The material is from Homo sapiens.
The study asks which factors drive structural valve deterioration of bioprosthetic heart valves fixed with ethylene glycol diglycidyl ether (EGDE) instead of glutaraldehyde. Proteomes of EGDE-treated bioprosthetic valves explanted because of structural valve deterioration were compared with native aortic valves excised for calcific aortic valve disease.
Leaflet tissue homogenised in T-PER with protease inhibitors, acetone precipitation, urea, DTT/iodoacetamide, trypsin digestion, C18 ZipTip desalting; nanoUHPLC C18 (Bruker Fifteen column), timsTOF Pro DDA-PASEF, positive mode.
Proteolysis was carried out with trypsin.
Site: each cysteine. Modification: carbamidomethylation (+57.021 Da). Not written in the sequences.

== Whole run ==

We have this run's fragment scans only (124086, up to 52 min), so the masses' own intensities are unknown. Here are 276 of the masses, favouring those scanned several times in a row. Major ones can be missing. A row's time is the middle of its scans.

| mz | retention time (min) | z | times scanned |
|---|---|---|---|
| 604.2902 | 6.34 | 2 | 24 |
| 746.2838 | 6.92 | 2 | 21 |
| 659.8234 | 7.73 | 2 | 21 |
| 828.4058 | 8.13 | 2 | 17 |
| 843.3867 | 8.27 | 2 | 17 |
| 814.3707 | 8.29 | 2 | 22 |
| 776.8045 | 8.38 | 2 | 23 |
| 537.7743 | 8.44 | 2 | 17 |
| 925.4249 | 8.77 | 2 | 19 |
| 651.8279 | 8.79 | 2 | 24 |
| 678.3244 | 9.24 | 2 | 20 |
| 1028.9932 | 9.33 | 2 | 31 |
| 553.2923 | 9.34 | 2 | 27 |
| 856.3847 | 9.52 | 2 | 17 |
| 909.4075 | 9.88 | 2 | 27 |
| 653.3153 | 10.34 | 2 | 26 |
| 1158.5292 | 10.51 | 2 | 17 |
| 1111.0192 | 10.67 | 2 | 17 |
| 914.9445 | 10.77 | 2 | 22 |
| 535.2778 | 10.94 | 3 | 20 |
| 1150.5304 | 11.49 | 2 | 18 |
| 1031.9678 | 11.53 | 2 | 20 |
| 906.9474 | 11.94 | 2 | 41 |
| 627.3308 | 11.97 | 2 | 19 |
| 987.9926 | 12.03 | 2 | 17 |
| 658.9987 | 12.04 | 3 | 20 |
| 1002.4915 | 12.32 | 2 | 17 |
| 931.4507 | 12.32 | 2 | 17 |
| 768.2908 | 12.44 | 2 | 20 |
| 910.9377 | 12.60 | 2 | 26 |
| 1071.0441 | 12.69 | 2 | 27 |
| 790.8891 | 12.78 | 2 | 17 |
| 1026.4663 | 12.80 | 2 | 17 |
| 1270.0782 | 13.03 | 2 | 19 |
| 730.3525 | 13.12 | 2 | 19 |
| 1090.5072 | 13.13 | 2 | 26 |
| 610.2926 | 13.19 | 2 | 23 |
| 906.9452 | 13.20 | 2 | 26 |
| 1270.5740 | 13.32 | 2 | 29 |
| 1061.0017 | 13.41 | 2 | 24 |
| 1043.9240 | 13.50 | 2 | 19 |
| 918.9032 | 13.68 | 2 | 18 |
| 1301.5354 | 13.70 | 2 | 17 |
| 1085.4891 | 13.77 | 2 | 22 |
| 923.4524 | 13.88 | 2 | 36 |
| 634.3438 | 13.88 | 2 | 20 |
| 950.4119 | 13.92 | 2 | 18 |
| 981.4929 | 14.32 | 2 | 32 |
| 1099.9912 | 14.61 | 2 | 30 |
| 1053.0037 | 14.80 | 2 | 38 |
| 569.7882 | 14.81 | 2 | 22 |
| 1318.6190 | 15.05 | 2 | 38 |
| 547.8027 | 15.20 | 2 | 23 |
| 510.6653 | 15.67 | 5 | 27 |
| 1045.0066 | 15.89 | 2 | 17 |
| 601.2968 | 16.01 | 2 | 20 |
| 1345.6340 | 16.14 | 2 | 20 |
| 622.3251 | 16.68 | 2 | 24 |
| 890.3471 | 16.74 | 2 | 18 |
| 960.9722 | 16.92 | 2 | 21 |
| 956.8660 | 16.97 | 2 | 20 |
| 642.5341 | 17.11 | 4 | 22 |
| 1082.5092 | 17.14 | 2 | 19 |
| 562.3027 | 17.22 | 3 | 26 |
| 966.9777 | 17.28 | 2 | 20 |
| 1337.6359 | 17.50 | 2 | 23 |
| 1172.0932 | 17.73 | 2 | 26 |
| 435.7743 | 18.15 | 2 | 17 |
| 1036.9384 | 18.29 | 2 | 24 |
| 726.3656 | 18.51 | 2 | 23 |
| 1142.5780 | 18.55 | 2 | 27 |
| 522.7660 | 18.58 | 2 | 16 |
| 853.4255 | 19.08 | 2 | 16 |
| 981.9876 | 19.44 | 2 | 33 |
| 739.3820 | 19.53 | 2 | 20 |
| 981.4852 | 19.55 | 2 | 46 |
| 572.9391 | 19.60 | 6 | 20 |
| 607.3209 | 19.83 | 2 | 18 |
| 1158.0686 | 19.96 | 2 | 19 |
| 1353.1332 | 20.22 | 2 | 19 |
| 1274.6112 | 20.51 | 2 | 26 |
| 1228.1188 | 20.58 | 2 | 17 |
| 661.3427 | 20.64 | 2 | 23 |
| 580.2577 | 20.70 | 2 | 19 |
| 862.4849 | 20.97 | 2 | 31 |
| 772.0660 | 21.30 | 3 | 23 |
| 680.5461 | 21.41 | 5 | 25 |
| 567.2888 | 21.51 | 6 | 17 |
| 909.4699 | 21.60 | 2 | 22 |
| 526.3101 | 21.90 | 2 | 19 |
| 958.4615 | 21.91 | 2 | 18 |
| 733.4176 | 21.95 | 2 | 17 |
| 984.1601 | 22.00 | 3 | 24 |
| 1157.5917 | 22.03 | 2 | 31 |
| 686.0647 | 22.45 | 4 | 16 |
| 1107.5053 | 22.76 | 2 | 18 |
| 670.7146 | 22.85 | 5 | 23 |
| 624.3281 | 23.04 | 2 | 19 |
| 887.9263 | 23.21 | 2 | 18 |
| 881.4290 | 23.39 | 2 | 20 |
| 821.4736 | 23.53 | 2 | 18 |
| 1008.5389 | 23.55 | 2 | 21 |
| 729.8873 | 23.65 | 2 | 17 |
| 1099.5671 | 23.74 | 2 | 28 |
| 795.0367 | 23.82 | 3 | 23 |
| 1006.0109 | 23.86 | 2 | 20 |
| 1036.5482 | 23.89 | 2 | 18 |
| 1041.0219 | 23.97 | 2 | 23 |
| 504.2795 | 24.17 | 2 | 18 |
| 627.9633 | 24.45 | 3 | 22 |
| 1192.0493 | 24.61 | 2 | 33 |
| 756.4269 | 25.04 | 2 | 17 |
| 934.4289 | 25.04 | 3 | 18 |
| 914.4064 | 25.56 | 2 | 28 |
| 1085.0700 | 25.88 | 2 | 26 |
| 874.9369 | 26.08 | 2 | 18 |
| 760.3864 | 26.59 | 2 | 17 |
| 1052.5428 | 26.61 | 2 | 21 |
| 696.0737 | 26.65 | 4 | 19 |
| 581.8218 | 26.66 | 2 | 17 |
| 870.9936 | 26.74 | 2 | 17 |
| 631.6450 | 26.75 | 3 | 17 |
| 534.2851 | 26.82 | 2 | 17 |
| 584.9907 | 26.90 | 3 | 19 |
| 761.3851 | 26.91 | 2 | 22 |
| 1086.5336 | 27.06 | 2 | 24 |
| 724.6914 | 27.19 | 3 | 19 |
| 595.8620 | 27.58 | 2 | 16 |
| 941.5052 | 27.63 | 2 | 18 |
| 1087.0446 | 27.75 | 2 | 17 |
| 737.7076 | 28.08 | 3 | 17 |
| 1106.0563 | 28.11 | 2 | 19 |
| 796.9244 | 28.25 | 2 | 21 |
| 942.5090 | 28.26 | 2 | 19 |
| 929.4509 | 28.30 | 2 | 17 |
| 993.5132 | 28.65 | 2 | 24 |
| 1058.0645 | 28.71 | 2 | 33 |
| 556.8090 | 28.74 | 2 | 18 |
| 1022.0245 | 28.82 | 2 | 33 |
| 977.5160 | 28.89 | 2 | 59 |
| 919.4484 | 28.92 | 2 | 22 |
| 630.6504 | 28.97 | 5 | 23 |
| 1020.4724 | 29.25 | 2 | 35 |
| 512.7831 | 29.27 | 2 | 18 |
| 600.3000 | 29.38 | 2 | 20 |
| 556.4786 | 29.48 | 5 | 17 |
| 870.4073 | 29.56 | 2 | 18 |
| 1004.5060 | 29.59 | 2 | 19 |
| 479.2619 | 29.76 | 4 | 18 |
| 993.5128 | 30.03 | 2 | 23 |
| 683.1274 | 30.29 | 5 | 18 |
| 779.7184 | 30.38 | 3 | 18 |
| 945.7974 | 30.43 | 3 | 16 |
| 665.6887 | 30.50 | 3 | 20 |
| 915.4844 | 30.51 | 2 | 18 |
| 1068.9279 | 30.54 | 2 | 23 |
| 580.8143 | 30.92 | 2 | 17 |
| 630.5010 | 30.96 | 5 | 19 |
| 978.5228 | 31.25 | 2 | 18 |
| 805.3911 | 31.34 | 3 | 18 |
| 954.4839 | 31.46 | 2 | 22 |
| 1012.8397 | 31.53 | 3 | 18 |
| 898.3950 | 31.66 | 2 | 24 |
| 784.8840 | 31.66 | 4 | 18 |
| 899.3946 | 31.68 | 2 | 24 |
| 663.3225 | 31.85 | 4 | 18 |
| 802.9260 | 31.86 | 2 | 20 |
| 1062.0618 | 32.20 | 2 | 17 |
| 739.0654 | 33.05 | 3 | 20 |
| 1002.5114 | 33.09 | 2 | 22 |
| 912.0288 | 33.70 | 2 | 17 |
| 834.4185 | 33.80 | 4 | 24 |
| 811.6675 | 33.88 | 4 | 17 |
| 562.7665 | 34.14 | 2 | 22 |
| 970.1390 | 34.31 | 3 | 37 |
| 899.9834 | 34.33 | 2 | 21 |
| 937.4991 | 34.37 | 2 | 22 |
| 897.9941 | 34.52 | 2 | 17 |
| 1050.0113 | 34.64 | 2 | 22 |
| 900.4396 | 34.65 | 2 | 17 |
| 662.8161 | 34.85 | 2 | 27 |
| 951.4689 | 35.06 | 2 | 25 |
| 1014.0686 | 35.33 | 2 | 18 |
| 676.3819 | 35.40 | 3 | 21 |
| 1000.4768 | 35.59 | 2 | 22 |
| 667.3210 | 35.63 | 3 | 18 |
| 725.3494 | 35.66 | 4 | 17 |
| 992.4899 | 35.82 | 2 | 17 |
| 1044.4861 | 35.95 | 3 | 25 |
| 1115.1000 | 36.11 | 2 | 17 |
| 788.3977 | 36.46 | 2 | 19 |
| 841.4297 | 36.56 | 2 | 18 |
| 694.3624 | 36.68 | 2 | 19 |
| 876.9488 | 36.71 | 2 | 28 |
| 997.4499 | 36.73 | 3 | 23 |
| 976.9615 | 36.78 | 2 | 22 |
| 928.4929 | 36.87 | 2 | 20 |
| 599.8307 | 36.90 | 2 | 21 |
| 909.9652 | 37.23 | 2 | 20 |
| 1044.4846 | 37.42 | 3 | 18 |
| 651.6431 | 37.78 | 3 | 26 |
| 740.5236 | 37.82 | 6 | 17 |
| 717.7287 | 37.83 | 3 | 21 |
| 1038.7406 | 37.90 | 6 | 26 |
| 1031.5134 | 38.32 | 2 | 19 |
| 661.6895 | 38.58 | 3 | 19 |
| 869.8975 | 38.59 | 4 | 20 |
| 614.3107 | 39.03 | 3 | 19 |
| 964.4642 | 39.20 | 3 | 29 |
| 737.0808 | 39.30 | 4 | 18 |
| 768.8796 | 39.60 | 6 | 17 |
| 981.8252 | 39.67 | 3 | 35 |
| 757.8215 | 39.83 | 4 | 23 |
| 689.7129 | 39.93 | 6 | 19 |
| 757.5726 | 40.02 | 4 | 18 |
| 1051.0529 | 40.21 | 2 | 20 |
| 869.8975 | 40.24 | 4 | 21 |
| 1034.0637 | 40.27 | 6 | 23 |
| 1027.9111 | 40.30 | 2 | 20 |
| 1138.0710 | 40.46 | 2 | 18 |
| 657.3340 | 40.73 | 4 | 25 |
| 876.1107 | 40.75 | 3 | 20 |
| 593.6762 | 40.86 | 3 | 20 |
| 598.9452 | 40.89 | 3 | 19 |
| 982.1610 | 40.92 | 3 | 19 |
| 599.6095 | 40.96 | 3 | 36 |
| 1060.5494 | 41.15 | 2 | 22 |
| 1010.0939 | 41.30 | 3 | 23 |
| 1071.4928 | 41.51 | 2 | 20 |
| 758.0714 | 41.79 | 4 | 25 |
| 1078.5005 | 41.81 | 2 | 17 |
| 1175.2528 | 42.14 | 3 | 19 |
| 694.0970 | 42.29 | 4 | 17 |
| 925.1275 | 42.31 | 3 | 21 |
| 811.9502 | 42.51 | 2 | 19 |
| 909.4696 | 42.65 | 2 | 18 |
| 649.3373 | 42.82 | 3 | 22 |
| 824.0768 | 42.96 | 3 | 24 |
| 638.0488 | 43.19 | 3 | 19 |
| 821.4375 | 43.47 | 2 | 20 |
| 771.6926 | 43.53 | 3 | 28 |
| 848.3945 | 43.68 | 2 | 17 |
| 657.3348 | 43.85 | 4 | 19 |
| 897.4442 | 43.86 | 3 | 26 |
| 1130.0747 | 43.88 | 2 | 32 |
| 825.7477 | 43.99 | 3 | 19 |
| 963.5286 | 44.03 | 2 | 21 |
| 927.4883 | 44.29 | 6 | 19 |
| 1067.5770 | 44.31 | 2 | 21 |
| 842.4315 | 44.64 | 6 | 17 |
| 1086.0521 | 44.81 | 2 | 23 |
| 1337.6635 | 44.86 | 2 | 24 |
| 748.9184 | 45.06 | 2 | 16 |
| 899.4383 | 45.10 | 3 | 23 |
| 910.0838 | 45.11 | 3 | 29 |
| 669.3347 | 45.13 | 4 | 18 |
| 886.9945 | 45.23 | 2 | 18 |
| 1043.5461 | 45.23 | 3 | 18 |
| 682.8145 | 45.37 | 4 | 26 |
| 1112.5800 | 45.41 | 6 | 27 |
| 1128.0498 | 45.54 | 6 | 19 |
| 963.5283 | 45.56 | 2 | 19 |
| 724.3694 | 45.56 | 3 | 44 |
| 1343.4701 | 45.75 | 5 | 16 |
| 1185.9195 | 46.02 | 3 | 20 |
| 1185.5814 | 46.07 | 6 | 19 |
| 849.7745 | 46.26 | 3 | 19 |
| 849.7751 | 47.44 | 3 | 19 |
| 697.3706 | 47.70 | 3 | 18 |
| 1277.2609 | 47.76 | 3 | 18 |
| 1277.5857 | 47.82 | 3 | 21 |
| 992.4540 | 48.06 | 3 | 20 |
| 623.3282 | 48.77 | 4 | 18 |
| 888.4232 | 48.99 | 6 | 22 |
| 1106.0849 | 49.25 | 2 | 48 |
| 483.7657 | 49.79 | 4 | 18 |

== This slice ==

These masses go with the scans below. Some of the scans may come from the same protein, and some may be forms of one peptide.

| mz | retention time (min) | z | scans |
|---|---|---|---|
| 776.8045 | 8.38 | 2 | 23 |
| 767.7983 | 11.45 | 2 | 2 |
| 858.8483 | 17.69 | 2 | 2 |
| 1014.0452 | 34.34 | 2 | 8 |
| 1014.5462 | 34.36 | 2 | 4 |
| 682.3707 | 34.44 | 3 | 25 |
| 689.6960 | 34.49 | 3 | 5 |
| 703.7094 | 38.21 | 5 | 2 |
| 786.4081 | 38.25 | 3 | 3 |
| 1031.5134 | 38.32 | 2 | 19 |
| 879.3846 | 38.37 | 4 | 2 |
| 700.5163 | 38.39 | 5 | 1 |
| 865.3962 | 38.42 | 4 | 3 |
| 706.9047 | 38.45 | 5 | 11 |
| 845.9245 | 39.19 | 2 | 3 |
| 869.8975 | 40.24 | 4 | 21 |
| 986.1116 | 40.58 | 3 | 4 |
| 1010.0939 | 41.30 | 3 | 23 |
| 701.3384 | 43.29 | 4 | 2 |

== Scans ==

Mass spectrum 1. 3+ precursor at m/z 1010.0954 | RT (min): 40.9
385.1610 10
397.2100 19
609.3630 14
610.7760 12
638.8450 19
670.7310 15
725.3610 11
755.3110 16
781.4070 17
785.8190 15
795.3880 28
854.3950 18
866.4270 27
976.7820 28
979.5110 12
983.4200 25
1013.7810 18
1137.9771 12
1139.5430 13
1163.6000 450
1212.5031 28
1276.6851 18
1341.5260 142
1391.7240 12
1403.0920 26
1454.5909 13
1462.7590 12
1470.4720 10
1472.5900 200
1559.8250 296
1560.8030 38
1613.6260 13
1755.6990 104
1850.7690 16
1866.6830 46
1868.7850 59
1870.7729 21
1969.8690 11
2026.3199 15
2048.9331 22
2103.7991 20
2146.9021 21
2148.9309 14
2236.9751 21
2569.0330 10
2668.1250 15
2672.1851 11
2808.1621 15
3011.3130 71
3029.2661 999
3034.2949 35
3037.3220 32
Call: SHCIAEVENDEM(ox)PADLPSLAADFVESK and a calcium ion in place of two protons (+37.947 Da), position not fixed by the fragments 0.35 or something else 0.65
Source protein: Albumin (ALB, P02768), if the peptide is right
Fragment assignments: 1163.6000 -> y11, 1559.8250 -> y15, 795.3880 -> y7, 866.4270 -> y8, 397.2100 -> internal PADL, 638.8450 -> y12^2+, 1276.6851 -> y12, 1391.7240 -> y13, 1462.7590 -> y14, 979.5110 -> y9

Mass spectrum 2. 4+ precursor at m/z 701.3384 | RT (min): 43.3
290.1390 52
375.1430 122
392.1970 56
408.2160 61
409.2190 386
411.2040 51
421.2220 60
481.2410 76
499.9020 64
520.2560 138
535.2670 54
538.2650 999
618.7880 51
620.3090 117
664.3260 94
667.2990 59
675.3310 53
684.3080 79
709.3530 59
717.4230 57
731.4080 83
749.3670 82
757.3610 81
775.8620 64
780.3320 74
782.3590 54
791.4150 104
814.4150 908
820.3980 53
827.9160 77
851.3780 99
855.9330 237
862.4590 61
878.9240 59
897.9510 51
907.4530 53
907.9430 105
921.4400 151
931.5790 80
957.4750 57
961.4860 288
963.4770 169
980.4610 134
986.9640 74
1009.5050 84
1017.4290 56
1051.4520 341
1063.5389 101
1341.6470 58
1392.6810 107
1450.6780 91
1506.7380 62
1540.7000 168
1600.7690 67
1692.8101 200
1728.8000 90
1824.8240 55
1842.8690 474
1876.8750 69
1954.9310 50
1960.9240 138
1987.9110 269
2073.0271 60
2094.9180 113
Call: DVCKNYAEAKDVFLGMFLYEYAR 0.90
Source protein: Albumin (ALB, P02768)
Fragment assignments: 538.2650 -> y4, 814.4150 -> y6, 409.2190 -> y3, 1051.4520 -> b9, 961.4860 -> y7, 1692.8101 -> b15-18, 1540.7000 -> b13, 921.4400 -> b16^2+, 520.2560 -> y4-18, 1392.6810 -> y11-17, 851.3780 -> b7, 684.3080 -> y5-17, 481.2410 -> y7^2+, 780.3320 -> b6, 392.1970 -> y3-17, 1824.8240 -> b16-17

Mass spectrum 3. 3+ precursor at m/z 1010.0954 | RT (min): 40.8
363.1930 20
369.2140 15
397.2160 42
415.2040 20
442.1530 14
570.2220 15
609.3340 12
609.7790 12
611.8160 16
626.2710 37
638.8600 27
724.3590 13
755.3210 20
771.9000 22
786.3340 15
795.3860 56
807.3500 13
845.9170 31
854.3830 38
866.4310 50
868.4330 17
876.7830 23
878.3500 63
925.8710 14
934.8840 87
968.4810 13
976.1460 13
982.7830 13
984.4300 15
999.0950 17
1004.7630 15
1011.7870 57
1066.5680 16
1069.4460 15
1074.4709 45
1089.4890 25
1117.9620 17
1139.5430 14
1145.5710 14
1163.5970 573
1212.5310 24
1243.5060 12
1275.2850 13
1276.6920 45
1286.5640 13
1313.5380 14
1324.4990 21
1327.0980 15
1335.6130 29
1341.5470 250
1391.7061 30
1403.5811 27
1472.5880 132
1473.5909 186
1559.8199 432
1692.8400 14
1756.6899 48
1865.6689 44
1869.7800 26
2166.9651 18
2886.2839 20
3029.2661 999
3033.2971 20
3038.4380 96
Call: SHCIAEVENDEM(ox)PADLPSLAADFVESK + a calcium ion in place of two protons (+37.947 Da) (site open) 0.35 or SH(ox)CIAEVENDEMPADLPSLAADFVESK with a calcium ion in place of two protons (+37.947 Da) (unlocalised) 0.05 or something else 0.60
Localization is not certain.
Source protein: Albumin (ALB, P02768), if the peptide is right
Fragment assignments for the leading candidate: 1163.5970 -> y11, 1559.8199 -> y15, 795.3860 -> y7, 866.4310 -> y8, 1276.6920 -> y12, 1865.6689 -> b16, 1391.7061 -> y13, 638.8600 -> y12^2+, 771.9000 -> y15-17^2+, 363.1930 -> y3, 1066.5680 -> y10, 369.2140 -> internal PSLA, 1145.5710 -> y11-18, 724.3590 -> y6, 609.3340 -> y5

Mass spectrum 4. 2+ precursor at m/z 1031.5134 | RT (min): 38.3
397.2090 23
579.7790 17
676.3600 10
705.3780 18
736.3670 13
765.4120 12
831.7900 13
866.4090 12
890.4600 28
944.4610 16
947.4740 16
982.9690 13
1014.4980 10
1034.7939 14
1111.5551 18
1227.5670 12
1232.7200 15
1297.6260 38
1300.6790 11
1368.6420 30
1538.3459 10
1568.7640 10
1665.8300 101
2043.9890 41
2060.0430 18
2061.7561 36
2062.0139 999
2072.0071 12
Call: PADLPSLAADFVESKDVCK 0.90
Source protein: Albumin (ALB, P02768)
Fragment assignments: 2062.0139 -> parent, 1665.8300 -> y15, 1297.6260 -> y11, 1368.6420 -> y12, 397.2090 -> b4, 1111.5551 -> y9, 947.4740 -> y17^2+, 982.9690 -> y18^2+, 736.3670 -> y6, 765.4120 -> b8, 676.3600 -> b7-18, 1568.7640 -> y14

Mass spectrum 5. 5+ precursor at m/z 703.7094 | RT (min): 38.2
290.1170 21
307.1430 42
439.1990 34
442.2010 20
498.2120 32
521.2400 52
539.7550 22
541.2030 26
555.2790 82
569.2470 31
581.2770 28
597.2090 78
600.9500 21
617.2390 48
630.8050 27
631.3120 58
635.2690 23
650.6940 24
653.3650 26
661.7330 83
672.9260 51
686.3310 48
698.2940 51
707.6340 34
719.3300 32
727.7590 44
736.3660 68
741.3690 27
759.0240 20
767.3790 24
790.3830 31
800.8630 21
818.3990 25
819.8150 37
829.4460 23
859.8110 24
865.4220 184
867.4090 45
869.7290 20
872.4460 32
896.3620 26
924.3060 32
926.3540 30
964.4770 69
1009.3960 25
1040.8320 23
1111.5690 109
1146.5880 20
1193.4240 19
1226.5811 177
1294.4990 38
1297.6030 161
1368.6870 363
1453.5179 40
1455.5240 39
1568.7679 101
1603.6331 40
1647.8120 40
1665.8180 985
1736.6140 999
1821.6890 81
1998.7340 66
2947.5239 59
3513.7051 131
Against scan 4, this peptide measures about 1452.50 Da heavier. Shared peaks include that scan's y6, y11, y14 and y15.
Call: SHCIAEVENDEMPADLPSLAADFVESKDVCK plus a calcium ion in place of two protons (+37.947 Da), site not determined 0.90
Source protein: Albumin (ALB, P02768)
Fragment assignments: 1736.6140 -> b15, 1665.8180 -> y15, 865.4220 -> y7, 1226.5811 -> y10, 1297.6030 -> y11, 1568.7679 -> y14, 661.7330 -> b11^2+, 555.2790 -> internal PSLAAD, 597.2090 -> b10^2+, 964.4770 -> y8, 736.3660 -> y6, 631.3120 -> y5-18, 521.2400 -> y4, 698.2940 -> b6, 307.1430 -> y2, 1453.5179 -> b12, 1647.8120 -> y15-18, 498.2120 -> b4, 719.3300 -> y6-17, 569.2470 -> b5, 741.3690 -> y13^2+, 859.8110 -> b15-18^2+, 290.1170 -> y2-17, 1193.4240 -> b10

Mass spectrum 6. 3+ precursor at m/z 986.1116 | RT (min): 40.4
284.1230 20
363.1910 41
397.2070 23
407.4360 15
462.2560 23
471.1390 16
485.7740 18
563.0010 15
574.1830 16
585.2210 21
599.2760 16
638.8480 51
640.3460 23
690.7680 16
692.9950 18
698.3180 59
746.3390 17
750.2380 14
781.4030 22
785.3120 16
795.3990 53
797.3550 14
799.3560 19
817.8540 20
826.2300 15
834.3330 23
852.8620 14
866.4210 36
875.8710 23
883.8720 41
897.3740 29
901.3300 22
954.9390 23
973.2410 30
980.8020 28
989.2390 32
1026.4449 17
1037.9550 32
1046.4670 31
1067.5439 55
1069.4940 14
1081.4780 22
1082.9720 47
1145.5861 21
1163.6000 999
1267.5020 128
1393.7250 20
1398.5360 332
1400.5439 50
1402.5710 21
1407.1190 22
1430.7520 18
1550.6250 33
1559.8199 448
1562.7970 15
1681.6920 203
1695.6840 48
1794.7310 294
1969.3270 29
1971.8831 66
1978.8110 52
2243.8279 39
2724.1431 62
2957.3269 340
Call: SHCIAEVEND(-h2o)EMPADLPSLAADFVESK 0.10 or SHCIAEVE(-h2o)NDEMPADLPSLAADFVESK 0.10 or SHCIAEVENDE(-h2o)MPADLPSLAADFVESK 0.10 or something else 0.70
Localization is not certain.
Source protein: Albumin (ALB, P02768), if the peptide is right
Fragment assignments for the leading candidate: 1163.6000 -> y11, 1559.8199 -> y15, 795.3990 -> y7, 638.8480 -> y12^2+, 363.1910 -> y3, 866.4210 -> y8, 897.3740 -> b16^2+, 462.2560 -> y4, 397.2070 -> internal PADL, 1081.4780 -> b20^2+, 1145.5861 -> y11-18, 284.1230 -> internal PAD, 690.7680 -> b12-17^2+, 797.3550 -> b7

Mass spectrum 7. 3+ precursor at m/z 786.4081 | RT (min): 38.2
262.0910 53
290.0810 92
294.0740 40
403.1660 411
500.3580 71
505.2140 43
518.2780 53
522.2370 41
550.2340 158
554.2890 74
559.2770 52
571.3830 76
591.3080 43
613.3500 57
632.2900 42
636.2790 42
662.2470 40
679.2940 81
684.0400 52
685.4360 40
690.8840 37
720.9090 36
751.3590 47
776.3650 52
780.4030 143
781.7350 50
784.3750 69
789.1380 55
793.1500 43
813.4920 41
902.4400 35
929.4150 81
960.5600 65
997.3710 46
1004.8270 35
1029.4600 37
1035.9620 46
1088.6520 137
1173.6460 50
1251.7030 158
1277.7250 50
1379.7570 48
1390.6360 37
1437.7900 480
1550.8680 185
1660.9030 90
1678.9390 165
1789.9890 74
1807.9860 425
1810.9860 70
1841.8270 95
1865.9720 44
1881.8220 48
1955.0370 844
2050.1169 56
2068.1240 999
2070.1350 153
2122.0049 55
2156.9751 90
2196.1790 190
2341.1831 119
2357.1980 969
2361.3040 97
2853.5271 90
Call: CELFEQLGEYKFQNALLVR 0.99
Source protein: Albumin (ALB, P02768)
Fragment assignments: 2068.1240 -> y17, 2357.1980 -> parent, 1955.0370 -> y16, 1437.7900 -> y12, 1807.9860 -> y15, 403.1660 -> b3, 1550.8680 -> y13, 1678.9390 -> y14, 1251.7030 -> y10, 550.2340 -> b4, 780.4030 -> parent-18^3+, 1088.6520 -> y9, 290.0810 -> b2, 1660.9030 -> y14-18, 929.4150 -> b15^2+, 571.3830 -> y5, 1789.9890 -> y15-18, 500.3580 -> y4, 960.5600 -> y8, 2050.1169 -> y17-18, 522.2370 -> a4, 813.4920 -> y7, 685.4360 -> y6, 690.8840 -> y11^2+

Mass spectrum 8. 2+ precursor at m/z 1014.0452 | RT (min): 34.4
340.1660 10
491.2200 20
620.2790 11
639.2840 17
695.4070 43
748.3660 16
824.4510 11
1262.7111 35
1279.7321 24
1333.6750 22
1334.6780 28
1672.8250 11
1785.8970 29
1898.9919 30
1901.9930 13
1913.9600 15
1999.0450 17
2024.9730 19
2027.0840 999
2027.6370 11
Call: unknown

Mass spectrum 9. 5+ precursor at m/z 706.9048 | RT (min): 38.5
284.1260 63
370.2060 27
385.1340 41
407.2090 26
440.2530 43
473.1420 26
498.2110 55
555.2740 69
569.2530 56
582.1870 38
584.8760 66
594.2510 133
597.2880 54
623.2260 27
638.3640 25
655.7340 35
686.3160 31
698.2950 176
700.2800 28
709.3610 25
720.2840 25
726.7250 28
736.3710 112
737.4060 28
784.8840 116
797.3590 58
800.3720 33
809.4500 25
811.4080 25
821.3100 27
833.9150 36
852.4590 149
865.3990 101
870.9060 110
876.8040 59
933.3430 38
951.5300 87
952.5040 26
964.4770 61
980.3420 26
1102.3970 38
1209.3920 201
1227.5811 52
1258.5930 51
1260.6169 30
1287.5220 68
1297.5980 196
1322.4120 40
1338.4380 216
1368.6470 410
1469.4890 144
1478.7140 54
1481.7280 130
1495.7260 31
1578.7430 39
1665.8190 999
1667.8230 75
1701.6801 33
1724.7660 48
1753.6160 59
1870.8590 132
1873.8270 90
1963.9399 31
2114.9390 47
Against scan 5, this peptide measures about 15.98 Da heavier. Recurring here: scan 5's b4, b5, b6, y6, y8, y11 and y15. Shifted by that mass: scan 5's b12 to 1469.4890.
Call: SHCIAEVENDEM(ox)PADLPSLAADFVESKDVCK and a calcium ion in place of two protons (+37.947 Da), position not fixed by the fragments 0.85 or something else 0.15
Source protein: Albumin (ALB, P02768)
Fragment assignments: 1665.8190 -> y15, 1368.6470 -> y12, 1297.5980 -> y11, 698.2950 -> b6, 1469.4890 -> b12, 1481.7280 -> y13, 784.8840 -> y14^2+, 736.3710 -> y6, 865.3990 -> y7, 555.2740 -> internal PSLAAD, 284.1260 -> internal PAD, 964.4770 -> y8, 876.8040 -> b15^2+, 797.3590 -> b7, 569.2530 -> b5, 498.2110 -> b4, 440.2530 -> internal PSLAA, 385.1340 -> b3, 933.3430 -> b16^2+

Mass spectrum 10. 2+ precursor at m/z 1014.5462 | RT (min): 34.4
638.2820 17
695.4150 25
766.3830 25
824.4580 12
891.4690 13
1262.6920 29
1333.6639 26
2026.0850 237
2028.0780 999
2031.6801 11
Call: VFDEFKPLVEEPQN(-nh3)LIK 0.20 or VFDEFKPLVEEPQ(-nh3)NLIK 0.15 or something else 0.65
Localization is not certain.
Source protein: Albumin (ALB, P02768), if the peptide is right
Fragment assignments for the leading candidate: 2028.0780 -> parent, 1262.6920 -> y11, 1333.6639 -> b11, 695.4150 -> y6, 766.3830 -> b6, 638.2820 -> b5, 891.4690 -> y15^2+, 824.4580 -> y7

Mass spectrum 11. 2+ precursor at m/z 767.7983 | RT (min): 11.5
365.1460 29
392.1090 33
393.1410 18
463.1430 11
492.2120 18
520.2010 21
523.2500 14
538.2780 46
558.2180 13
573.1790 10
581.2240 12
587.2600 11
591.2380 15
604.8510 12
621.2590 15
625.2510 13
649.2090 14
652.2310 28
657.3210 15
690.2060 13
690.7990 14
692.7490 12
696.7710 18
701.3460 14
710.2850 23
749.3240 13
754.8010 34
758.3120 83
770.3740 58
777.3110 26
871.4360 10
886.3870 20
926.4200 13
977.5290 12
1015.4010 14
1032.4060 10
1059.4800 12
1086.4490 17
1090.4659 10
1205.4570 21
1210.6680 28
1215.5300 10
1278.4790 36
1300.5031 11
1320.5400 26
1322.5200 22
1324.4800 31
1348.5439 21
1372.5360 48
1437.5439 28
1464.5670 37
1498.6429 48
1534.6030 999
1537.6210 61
Call: unidentified

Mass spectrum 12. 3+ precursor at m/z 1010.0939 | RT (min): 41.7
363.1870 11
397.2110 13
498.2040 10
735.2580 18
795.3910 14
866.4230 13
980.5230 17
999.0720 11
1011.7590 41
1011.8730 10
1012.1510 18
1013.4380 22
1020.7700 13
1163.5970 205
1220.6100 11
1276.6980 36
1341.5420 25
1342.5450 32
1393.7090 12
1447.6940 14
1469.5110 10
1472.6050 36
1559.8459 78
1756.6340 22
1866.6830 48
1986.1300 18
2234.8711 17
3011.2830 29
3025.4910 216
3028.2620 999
Call: SHCIAEVENDEM(ox)PADLPSLAADFVESK with a calcium ion in place of two protons (+37.947 Da); the site is not settled 0.40 or something else 0.60
Source protein: Albumin (ALB, P02768), if the peptide is right
Fragment assignments: 1163.5970 -> y11, 1276.6980 -> y12, 735.2580 -> b12^2+, 795.3910 -> y7, 866.4230 -> y8, 363.1870 -> y3, 1469.5110 -> b12, 498.2040 -> b4

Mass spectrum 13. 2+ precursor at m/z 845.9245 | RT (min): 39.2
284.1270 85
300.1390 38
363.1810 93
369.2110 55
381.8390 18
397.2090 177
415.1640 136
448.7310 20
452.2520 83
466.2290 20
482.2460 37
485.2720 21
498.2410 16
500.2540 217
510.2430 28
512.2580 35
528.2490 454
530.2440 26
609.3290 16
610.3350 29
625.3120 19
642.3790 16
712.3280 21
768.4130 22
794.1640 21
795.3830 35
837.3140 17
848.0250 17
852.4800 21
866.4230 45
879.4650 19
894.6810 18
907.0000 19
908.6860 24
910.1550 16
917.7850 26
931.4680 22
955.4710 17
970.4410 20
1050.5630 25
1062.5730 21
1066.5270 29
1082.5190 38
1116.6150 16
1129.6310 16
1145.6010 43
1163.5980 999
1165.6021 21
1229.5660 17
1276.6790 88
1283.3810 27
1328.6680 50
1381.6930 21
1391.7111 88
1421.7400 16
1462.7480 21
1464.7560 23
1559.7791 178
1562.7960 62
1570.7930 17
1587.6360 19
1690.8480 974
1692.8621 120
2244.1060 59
Call: MPADLPSLAADFVESK 0.99
Source protein: Albumin (ALB, P02768)
Fragment assignments: 1163.5980 -> y11, 528.2490 -> b5, 500.2540 -> a5, 1559.7791 -> y15, 397.2090 -> internal PADL, 415.1640 -> b4, 363.1810 -> y3, 1391.7111 -> y13, 1276.6790 -> y12, 369.2110 -> internal PSLA, 1328.6680 -> b13, 866.4230 -> y8, 1145.6010 -> y11-18, 300.1390 -> b3, 1082.5190 -> b11, 795.3830 -> y7, 1066.5270 -> y10, 510.2430 -> b5-18, 1462.7480 -> y14, 712.3280 -> b7, 625.3120 -> b6, 1229.5660 -> b12, 609.3290 -> y5

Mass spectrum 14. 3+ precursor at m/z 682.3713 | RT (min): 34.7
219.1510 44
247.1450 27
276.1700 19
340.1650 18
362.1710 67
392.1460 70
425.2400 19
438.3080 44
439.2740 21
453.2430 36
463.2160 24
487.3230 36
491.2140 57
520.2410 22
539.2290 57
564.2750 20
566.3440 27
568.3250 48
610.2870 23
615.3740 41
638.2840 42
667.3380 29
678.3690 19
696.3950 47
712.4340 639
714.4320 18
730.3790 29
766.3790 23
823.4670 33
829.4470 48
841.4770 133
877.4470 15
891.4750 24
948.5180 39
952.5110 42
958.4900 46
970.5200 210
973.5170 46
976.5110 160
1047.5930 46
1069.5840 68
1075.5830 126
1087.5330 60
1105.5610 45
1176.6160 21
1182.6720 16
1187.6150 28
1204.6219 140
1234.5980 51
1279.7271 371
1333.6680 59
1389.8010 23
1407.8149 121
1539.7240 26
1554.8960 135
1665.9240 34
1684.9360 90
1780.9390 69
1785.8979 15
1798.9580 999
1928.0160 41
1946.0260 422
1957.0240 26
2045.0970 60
Call: VFDEFKPLVEEPQNLIK 0.99
Source protein: Albumin (ALB, P02768)
Fragment assignments: 1798.9580 -> y15, 712.4340 -> y6, 1946.0260 -> y16, 1279.7271 -> y11, 970.5200 -> y8, 976.5110 -> b8, 1204.6219 -> b10, 1554.8960 -> y13, 841.4770 -> y7, 1075.5830 -> b9, 1407.8149 -> y12, 392.1460 -> internal FDE, 1780.9390 -> y15-18, 1069.5840 -> y9, 362.1710 -> b3, 2045.0970 -> parent, 1333.6680 -> b11, 491.2140 -> b4, 1047.5930 -> a9, 973.5170 -> y16^2+, 438.3080 -> internal KPLV, 219.1510 -> a2, 638.2840 -> b5, 952.5110 -> y8-18, 1928.0160 -> y16-18, 948.5180 -> a8, 453.2430 -> internal PQNL, 487.3230 -> y4, 1665.9240 -> y14-18, 823.4670 -> y7-18, 667.3380 -> b11^2+, 247.1450 -> b2, 463.2160 -> a4, 891.4750 -> y15-17^2+, 766.3790 -> b6, 1389.8010 -> y12-18, 610.2870 -> a5, 520.2410 -> internal DEFK, 276.1700 -> internal FK, 1182.6720 -> y10, 1785.8979 -> b15

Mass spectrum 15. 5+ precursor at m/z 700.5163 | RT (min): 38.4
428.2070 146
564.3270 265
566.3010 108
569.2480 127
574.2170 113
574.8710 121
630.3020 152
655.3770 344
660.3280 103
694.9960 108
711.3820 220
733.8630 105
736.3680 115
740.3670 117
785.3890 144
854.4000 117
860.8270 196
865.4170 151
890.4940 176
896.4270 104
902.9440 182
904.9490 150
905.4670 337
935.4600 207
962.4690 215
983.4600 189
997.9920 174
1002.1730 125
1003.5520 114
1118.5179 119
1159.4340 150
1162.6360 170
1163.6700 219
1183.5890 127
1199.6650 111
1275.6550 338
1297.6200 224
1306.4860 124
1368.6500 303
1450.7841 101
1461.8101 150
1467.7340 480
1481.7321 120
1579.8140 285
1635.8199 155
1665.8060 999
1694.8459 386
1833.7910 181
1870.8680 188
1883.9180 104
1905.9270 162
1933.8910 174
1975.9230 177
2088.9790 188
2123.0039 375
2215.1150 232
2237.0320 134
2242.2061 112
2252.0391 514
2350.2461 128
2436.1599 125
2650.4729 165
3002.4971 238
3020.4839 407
Call: SHCIAEVENDEMPADLPSLAADFVESKDVCK + a sodium ion in place of a proton (+21.982 Da) (site open) 0.40 or something else 0.60
Source protein: Albumin (ALB, P02768), if the peptide is right
Fragment assignments: 1665.8060 -> y15, 1368.6500 -> y12, 1297.6200 -> y11, 860.8270 -> b15^2+, 865.4170 -> y7, 1159.4340 -> b10-18, 569.2480 -> b5, 1306.4860 -> b11, 1481.7321 -> y13, 736.3680 -> y6

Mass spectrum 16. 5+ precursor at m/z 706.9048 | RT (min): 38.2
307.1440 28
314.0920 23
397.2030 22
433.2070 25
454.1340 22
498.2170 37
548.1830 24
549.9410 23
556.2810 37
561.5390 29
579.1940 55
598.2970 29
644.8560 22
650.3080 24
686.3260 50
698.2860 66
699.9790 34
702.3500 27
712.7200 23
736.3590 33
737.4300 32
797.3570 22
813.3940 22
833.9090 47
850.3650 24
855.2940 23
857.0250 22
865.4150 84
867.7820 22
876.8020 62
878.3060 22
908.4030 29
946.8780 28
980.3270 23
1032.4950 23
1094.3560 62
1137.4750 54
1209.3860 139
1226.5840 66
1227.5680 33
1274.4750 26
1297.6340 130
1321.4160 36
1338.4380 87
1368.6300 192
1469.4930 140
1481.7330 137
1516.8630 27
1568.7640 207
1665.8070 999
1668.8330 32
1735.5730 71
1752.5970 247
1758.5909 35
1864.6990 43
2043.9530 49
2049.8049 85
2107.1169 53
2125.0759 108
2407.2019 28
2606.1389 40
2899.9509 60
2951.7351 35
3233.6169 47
Call: SHCIAEVENDEM(ox)PADLPSLAADFVESKDVCK plus a calcium ion in place of two protons (+37.947 Da), site not determined 0.30 or SHCIAEVENDEMP(ox)ADLPSLAADFVESKDVCK, carrying a calcium ion in place of two protons (+37.947 Da) at an undetermined site 0.10 or something else 0.60
Localization is not certain.
Source protein: Albumin (ALB, P02768), if the peptide is right
Fragment assignments for the leading candidate: 1665.8070 -> y15, 1752.5970 -> b15, 1568.7640 -> y14, 1368.6300 -> y12, 1481.7330 -> y13, 1297.6340 -> y11, 2049.8049 -> b18, 865.4150 -> y7, 1735.5730 -> b15-17, 698.2860 -> b6, 1226.5840 -> y10, 876.8020 -> b15^2+, 1137.4750 -> b10-18, 498.2170 -> b4, 556.2810 -> y9^2+, 736.3590 -> y6, 908.4030 -> b8-18, 307.1440 -> y2, 433.2070 -> y7^2+, 797.3570 -> b7

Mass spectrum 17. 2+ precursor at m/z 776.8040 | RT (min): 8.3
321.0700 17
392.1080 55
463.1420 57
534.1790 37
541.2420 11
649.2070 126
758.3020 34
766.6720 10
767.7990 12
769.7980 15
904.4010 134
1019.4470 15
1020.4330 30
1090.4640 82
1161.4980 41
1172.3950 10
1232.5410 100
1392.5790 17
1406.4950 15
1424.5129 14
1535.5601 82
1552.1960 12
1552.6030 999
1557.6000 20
Call: CCAAADPHECYAK 0.99
Source protein: Albumin (ALB, P02768)
Fragment assignments: 1552.6030 -> parent, 904.4010 -> y7, 649.2070 -> b6, 1232.5410 -> y11, 1090.4640 -> y9, 463.1420 -> b4, 392.1080 -> b3, 1161.4980 -> y10, 534.1790 -> b5, 321.0700 -> b2, 1392.5790 -> y12, 1406.4950 -> b12, 767.7990 -> parent-18^2+, 541.2420 -> y4, 1172.3950 -> b10

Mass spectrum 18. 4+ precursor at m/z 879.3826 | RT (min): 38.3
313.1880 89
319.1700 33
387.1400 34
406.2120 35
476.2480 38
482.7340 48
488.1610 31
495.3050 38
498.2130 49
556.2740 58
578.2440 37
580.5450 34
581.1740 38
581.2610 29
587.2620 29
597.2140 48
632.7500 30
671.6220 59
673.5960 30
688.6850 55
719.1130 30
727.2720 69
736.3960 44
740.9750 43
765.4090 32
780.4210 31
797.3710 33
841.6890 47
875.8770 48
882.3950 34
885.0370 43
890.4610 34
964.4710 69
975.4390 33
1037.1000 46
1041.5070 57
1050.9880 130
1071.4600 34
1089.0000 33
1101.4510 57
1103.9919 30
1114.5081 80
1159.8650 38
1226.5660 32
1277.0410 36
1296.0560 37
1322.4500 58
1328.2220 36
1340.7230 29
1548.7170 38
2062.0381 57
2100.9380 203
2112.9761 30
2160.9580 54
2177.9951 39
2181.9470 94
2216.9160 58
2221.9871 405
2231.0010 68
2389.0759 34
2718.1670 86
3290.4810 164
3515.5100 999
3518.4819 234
Call: SHCIAEVENDEMPADLPSLAADFVESKDVCK plus a calcium ion in place of two protons (+37.947 Da), site not determined 0.40 or something else 0.60
Source protein: Albumin (ALB, P02768), if the peptide is right
Fragment assignments: 3290.4810 -> y29, 2718.1670 -> y24, 964.4710 -> y8, 556.2740 -> y9^2+, 1322.4500 -> b11, 2062.0381 -> y19, 498.2130 -> b4, 597.2140 -> b10^2+, 482.7340 -> y8^2+, 1037.1000 -> b28^3+, 406.2120 -> y3, 797.3710 -> b7, 1226.5660 -> y10

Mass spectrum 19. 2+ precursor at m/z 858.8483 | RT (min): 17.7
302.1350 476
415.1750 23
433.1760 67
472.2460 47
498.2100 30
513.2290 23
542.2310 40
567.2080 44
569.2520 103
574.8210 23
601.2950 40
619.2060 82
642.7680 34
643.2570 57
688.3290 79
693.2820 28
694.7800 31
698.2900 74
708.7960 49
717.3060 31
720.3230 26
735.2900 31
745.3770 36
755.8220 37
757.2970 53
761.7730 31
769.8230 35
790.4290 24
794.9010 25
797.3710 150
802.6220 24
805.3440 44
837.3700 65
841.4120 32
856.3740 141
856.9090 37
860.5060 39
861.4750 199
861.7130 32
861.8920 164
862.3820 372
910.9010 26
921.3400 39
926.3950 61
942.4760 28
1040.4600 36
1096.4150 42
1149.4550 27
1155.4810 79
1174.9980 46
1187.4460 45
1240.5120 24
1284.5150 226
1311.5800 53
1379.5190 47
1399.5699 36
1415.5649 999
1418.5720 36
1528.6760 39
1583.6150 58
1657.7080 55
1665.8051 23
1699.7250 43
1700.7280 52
Relative to scan 5, this peptide measures about 1797.83 Da lighter. Recurring here: that scan's b4, b5 and b6.
Call: SHCIAEVENDEMPAD 0.99
Source protein: Albumin (ALB, P02768)
Fragment assignments: 1415.5649 -> b12, 302.1350 -> y3, 1284.5150 -> b11, 797.3710 -> b7, 569.2520 -> b5, 1155.4810 -> b10, 698.2900 -> b6, 433.1760 -> y4, 926.3950 -> b8, 1583.6150 -> b14, 1040.4600 -> b9, 642.7680 -> b11^2+, 498.2100 -> b4

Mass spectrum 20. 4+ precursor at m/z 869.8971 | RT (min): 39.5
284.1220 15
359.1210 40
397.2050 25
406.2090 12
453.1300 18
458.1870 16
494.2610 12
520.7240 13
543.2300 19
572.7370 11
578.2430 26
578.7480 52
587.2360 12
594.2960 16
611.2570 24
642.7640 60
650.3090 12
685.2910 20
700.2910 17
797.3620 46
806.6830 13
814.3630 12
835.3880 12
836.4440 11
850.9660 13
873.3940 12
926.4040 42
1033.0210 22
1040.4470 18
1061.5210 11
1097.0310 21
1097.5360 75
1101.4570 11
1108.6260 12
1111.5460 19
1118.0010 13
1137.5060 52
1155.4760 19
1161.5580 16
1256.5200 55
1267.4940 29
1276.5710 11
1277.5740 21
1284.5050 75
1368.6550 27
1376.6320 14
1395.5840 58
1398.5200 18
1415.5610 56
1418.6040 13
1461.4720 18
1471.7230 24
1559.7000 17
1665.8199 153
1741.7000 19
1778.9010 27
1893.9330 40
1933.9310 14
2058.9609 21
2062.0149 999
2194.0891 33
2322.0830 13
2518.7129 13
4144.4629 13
Relative to scan 5, this peptide measures about 37.95 Da lighter. Recurring here: scan 5's y15. Moved by the same mass, divided by the ion's charge: that scan's b10 to 1155.4760, b10^2+ to 578.2430, b11^2+ to 642.7640, b12 to 1415.5610.
Call: SHCIAEVENDEMPADLPSLAADFVESKDVCK 0.90
Source protein: Albumin (ALB, P02768)
Fragment assignments: 2062.0149 -> y19, 1665.8199 -> y15, 1284.5050 -> b11, 642.7640 -> b11^2+, 1415.5610 -> b12, 1256.5200 -> a11, 797.3620 -> b7, 926.4040 -> b8, 359.1210 -> internal END, 1893.9330 -> y17, 1267.4940 -> b11-17, 1778.9010 -> y16, 1368.6550 -> y12, 578.2430 -> b10^2+, 1097.0310 -> y20^2+, 1155.4760 -> b10, 1111.5460 -> y9, 1040.4470 -> b9, 1398.5200 -> b12-17, 1161.5580 -> y21^2+, 458.1870 -> internal VEND, 284.1220 -> internal PAD, 2322.0830 -> y21, 520.7240 -> b9^2+, 406.2090 -> y3, 494.2610 -> internal PADLP

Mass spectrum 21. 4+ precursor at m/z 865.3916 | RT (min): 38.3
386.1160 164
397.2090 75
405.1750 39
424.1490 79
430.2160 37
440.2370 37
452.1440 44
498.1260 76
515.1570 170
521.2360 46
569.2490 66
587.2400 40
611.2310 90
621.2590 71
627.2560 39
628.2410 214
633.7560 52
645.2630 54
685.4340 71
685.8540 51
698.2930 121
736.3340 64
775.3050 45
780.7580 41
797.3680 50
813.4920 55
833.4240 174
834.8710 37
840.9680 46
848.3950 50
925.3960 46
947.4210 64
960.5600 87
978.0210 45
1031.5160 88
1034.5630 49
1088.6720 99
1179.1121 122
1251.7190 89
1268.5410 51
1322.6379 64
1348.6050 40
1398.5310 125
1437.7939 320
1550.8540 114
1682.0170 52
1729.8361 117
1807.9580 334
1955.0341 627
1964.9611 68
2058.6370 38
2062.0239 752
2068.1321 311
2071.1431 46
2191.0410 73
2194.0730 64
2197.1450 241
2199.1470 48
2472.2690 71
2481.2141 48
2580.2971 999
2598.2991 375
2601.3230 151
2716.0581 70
Call: SHCIAEVEND(-h2o)EMPADLPSLAADFVESKDVCK 0.15 or SHCIAEVE(-h2o)NDEMPADLPSLAADFVESKDVCK 0.10 or SHCIAEVENDE(-h2o)MPADLPSLAADFVESKDVCK 0.10 or something else 0.65
Localization is not certain.
Source protein: Albumin (ALB, P02768), if the peptide is right
Fragment assignments for the leading candidate: 2062.0239 -> y19, 833.4240 -> y15^2+, 698.2930 -> b6, 1031.5160 -> y19^2+, 1964.9611 -> y18, 569.2490 -> b5, 633.7560 -> b11^2+, 848.3950 -> y7-17, 797.3680 -> b7, 521.2360 -> y4

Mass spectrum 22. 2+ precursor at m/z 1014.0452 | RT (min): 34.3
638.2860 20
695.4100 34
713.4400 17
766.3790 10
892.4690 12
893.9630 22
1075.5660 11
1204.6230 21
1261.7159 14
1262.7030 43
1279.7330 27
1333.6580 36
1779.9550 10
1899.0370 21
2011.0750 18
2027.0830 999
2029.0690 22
Call: none found

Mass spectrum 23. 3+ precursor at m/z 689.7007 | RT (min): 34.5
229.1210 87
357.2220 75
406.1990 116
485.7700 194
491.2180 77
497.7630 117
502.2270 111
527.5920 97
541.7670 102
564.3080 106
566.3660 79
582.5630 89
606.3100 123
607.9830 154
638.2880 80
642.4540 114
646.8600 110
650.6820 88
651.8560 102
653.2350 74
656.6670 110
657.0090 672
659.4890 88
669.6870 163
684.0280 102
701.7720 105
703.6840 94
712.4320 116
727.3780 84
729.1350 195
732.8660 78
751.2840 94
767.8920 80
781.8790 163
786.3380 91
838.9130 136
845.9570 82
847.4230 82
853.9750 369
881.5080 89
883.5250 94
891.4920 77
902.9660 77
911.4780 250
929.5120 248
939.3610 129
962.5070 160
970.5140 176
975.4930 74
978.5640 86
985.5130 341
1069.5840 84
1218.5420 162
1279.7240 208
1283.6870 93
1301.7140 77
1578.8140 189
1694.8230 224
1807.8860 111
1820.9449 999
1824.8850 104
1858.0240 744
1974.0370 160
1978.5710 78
Call: unidentified

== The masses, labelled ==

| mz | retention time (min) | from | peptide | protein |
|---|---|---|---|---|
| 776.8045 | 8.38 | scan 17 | CCAAADPHECYAK | ALB |
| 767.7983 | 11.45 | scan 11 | unknown | - |
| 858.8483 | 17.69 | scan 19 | SHCIAEVENDEMPAD | ALB |
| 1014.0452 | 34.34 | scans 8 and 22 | unknown | - |
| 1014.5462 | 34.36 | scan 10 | VFDEFKPLVEEPQN(-nh3)LIK (only a guess) | ALB, if the peptide is right |
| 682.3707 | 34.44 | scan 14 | VFDEFKPLVEEPQNLIK | ALB |
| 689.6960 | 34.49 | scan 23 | unknown | - |
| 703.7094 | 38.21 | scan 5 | SHCIAEVENDEMPADLPSLAADFVESKDVCK and a calcium ion in place of two protons (+37.947 Da), position not fixed by the fragments | ALB |
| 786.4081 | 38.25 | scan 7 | CELFEQLGEYKFQNALLVR | ALB |
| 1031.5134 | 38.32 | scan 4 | PADLPSLAADFVESKDVCK | ALB |
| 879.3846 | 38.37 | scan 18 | SHCIAEVENDEMPADLPSLAADFVESKDVCK with a calcium ion in place of two protons (+37.947 Da) (unlocalised) (only a guess) | ALB, if the peptide is right |
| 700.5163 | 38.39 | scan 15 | SHCIAEVENDEMPADLPSLAADFVESKDVCK + a sodium ion in place of a proton (+21.982 Da) (site open) (only a guess) | ALB, if the peptide is right |
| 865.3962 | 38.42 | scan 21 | SHCIAEVEND(-h2o)EMPADLPSLAADFVESKDVCK (only a guess) | ALB, if the peptide is right |
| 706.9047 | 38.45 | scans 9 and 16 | SHCIAEVENDEM(ox)PADLPSLAADFVESKDVCK and a calcium ion in place of two protons (+37.947 Da), position not fixed by the fragments | ALB |
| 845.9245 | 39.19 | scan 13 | MPADLPSLAADFVESK | ALB |
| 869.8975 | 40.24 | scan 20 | SHCIAEVENDEMPADLPSLAADFVESKDVCK | ALB |
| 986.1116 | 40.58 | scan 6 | SHCIAEVEND(-h2o)EMPADLPSLAADFVESK (only a guess) | ALB, if the peptide is right |
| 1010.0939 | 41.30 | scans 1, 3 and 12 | SHCIAEVENDEM(ox)PADLPSLAADFVESK and a calcium ion in place of two protons (+37.947 Da), position not fixed by the fragments (only a guess) | ALB, if the peptide is right |
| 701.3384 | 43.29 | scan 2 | DVCKNYAEAKDVFLGMFLYEYAR | ALB |

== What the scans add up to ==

- Scans 2, 4, 5, 7, 9, 13, 14, 17, 19 and 20: 8 peptides of Albumin (ALB, P02768). These scans cover residues 311-360, 384-413 and 416-434 of its 609 residues. Scans 1, 3, 6, 10, 12, 15, 16, 18 and 21 may belong here too.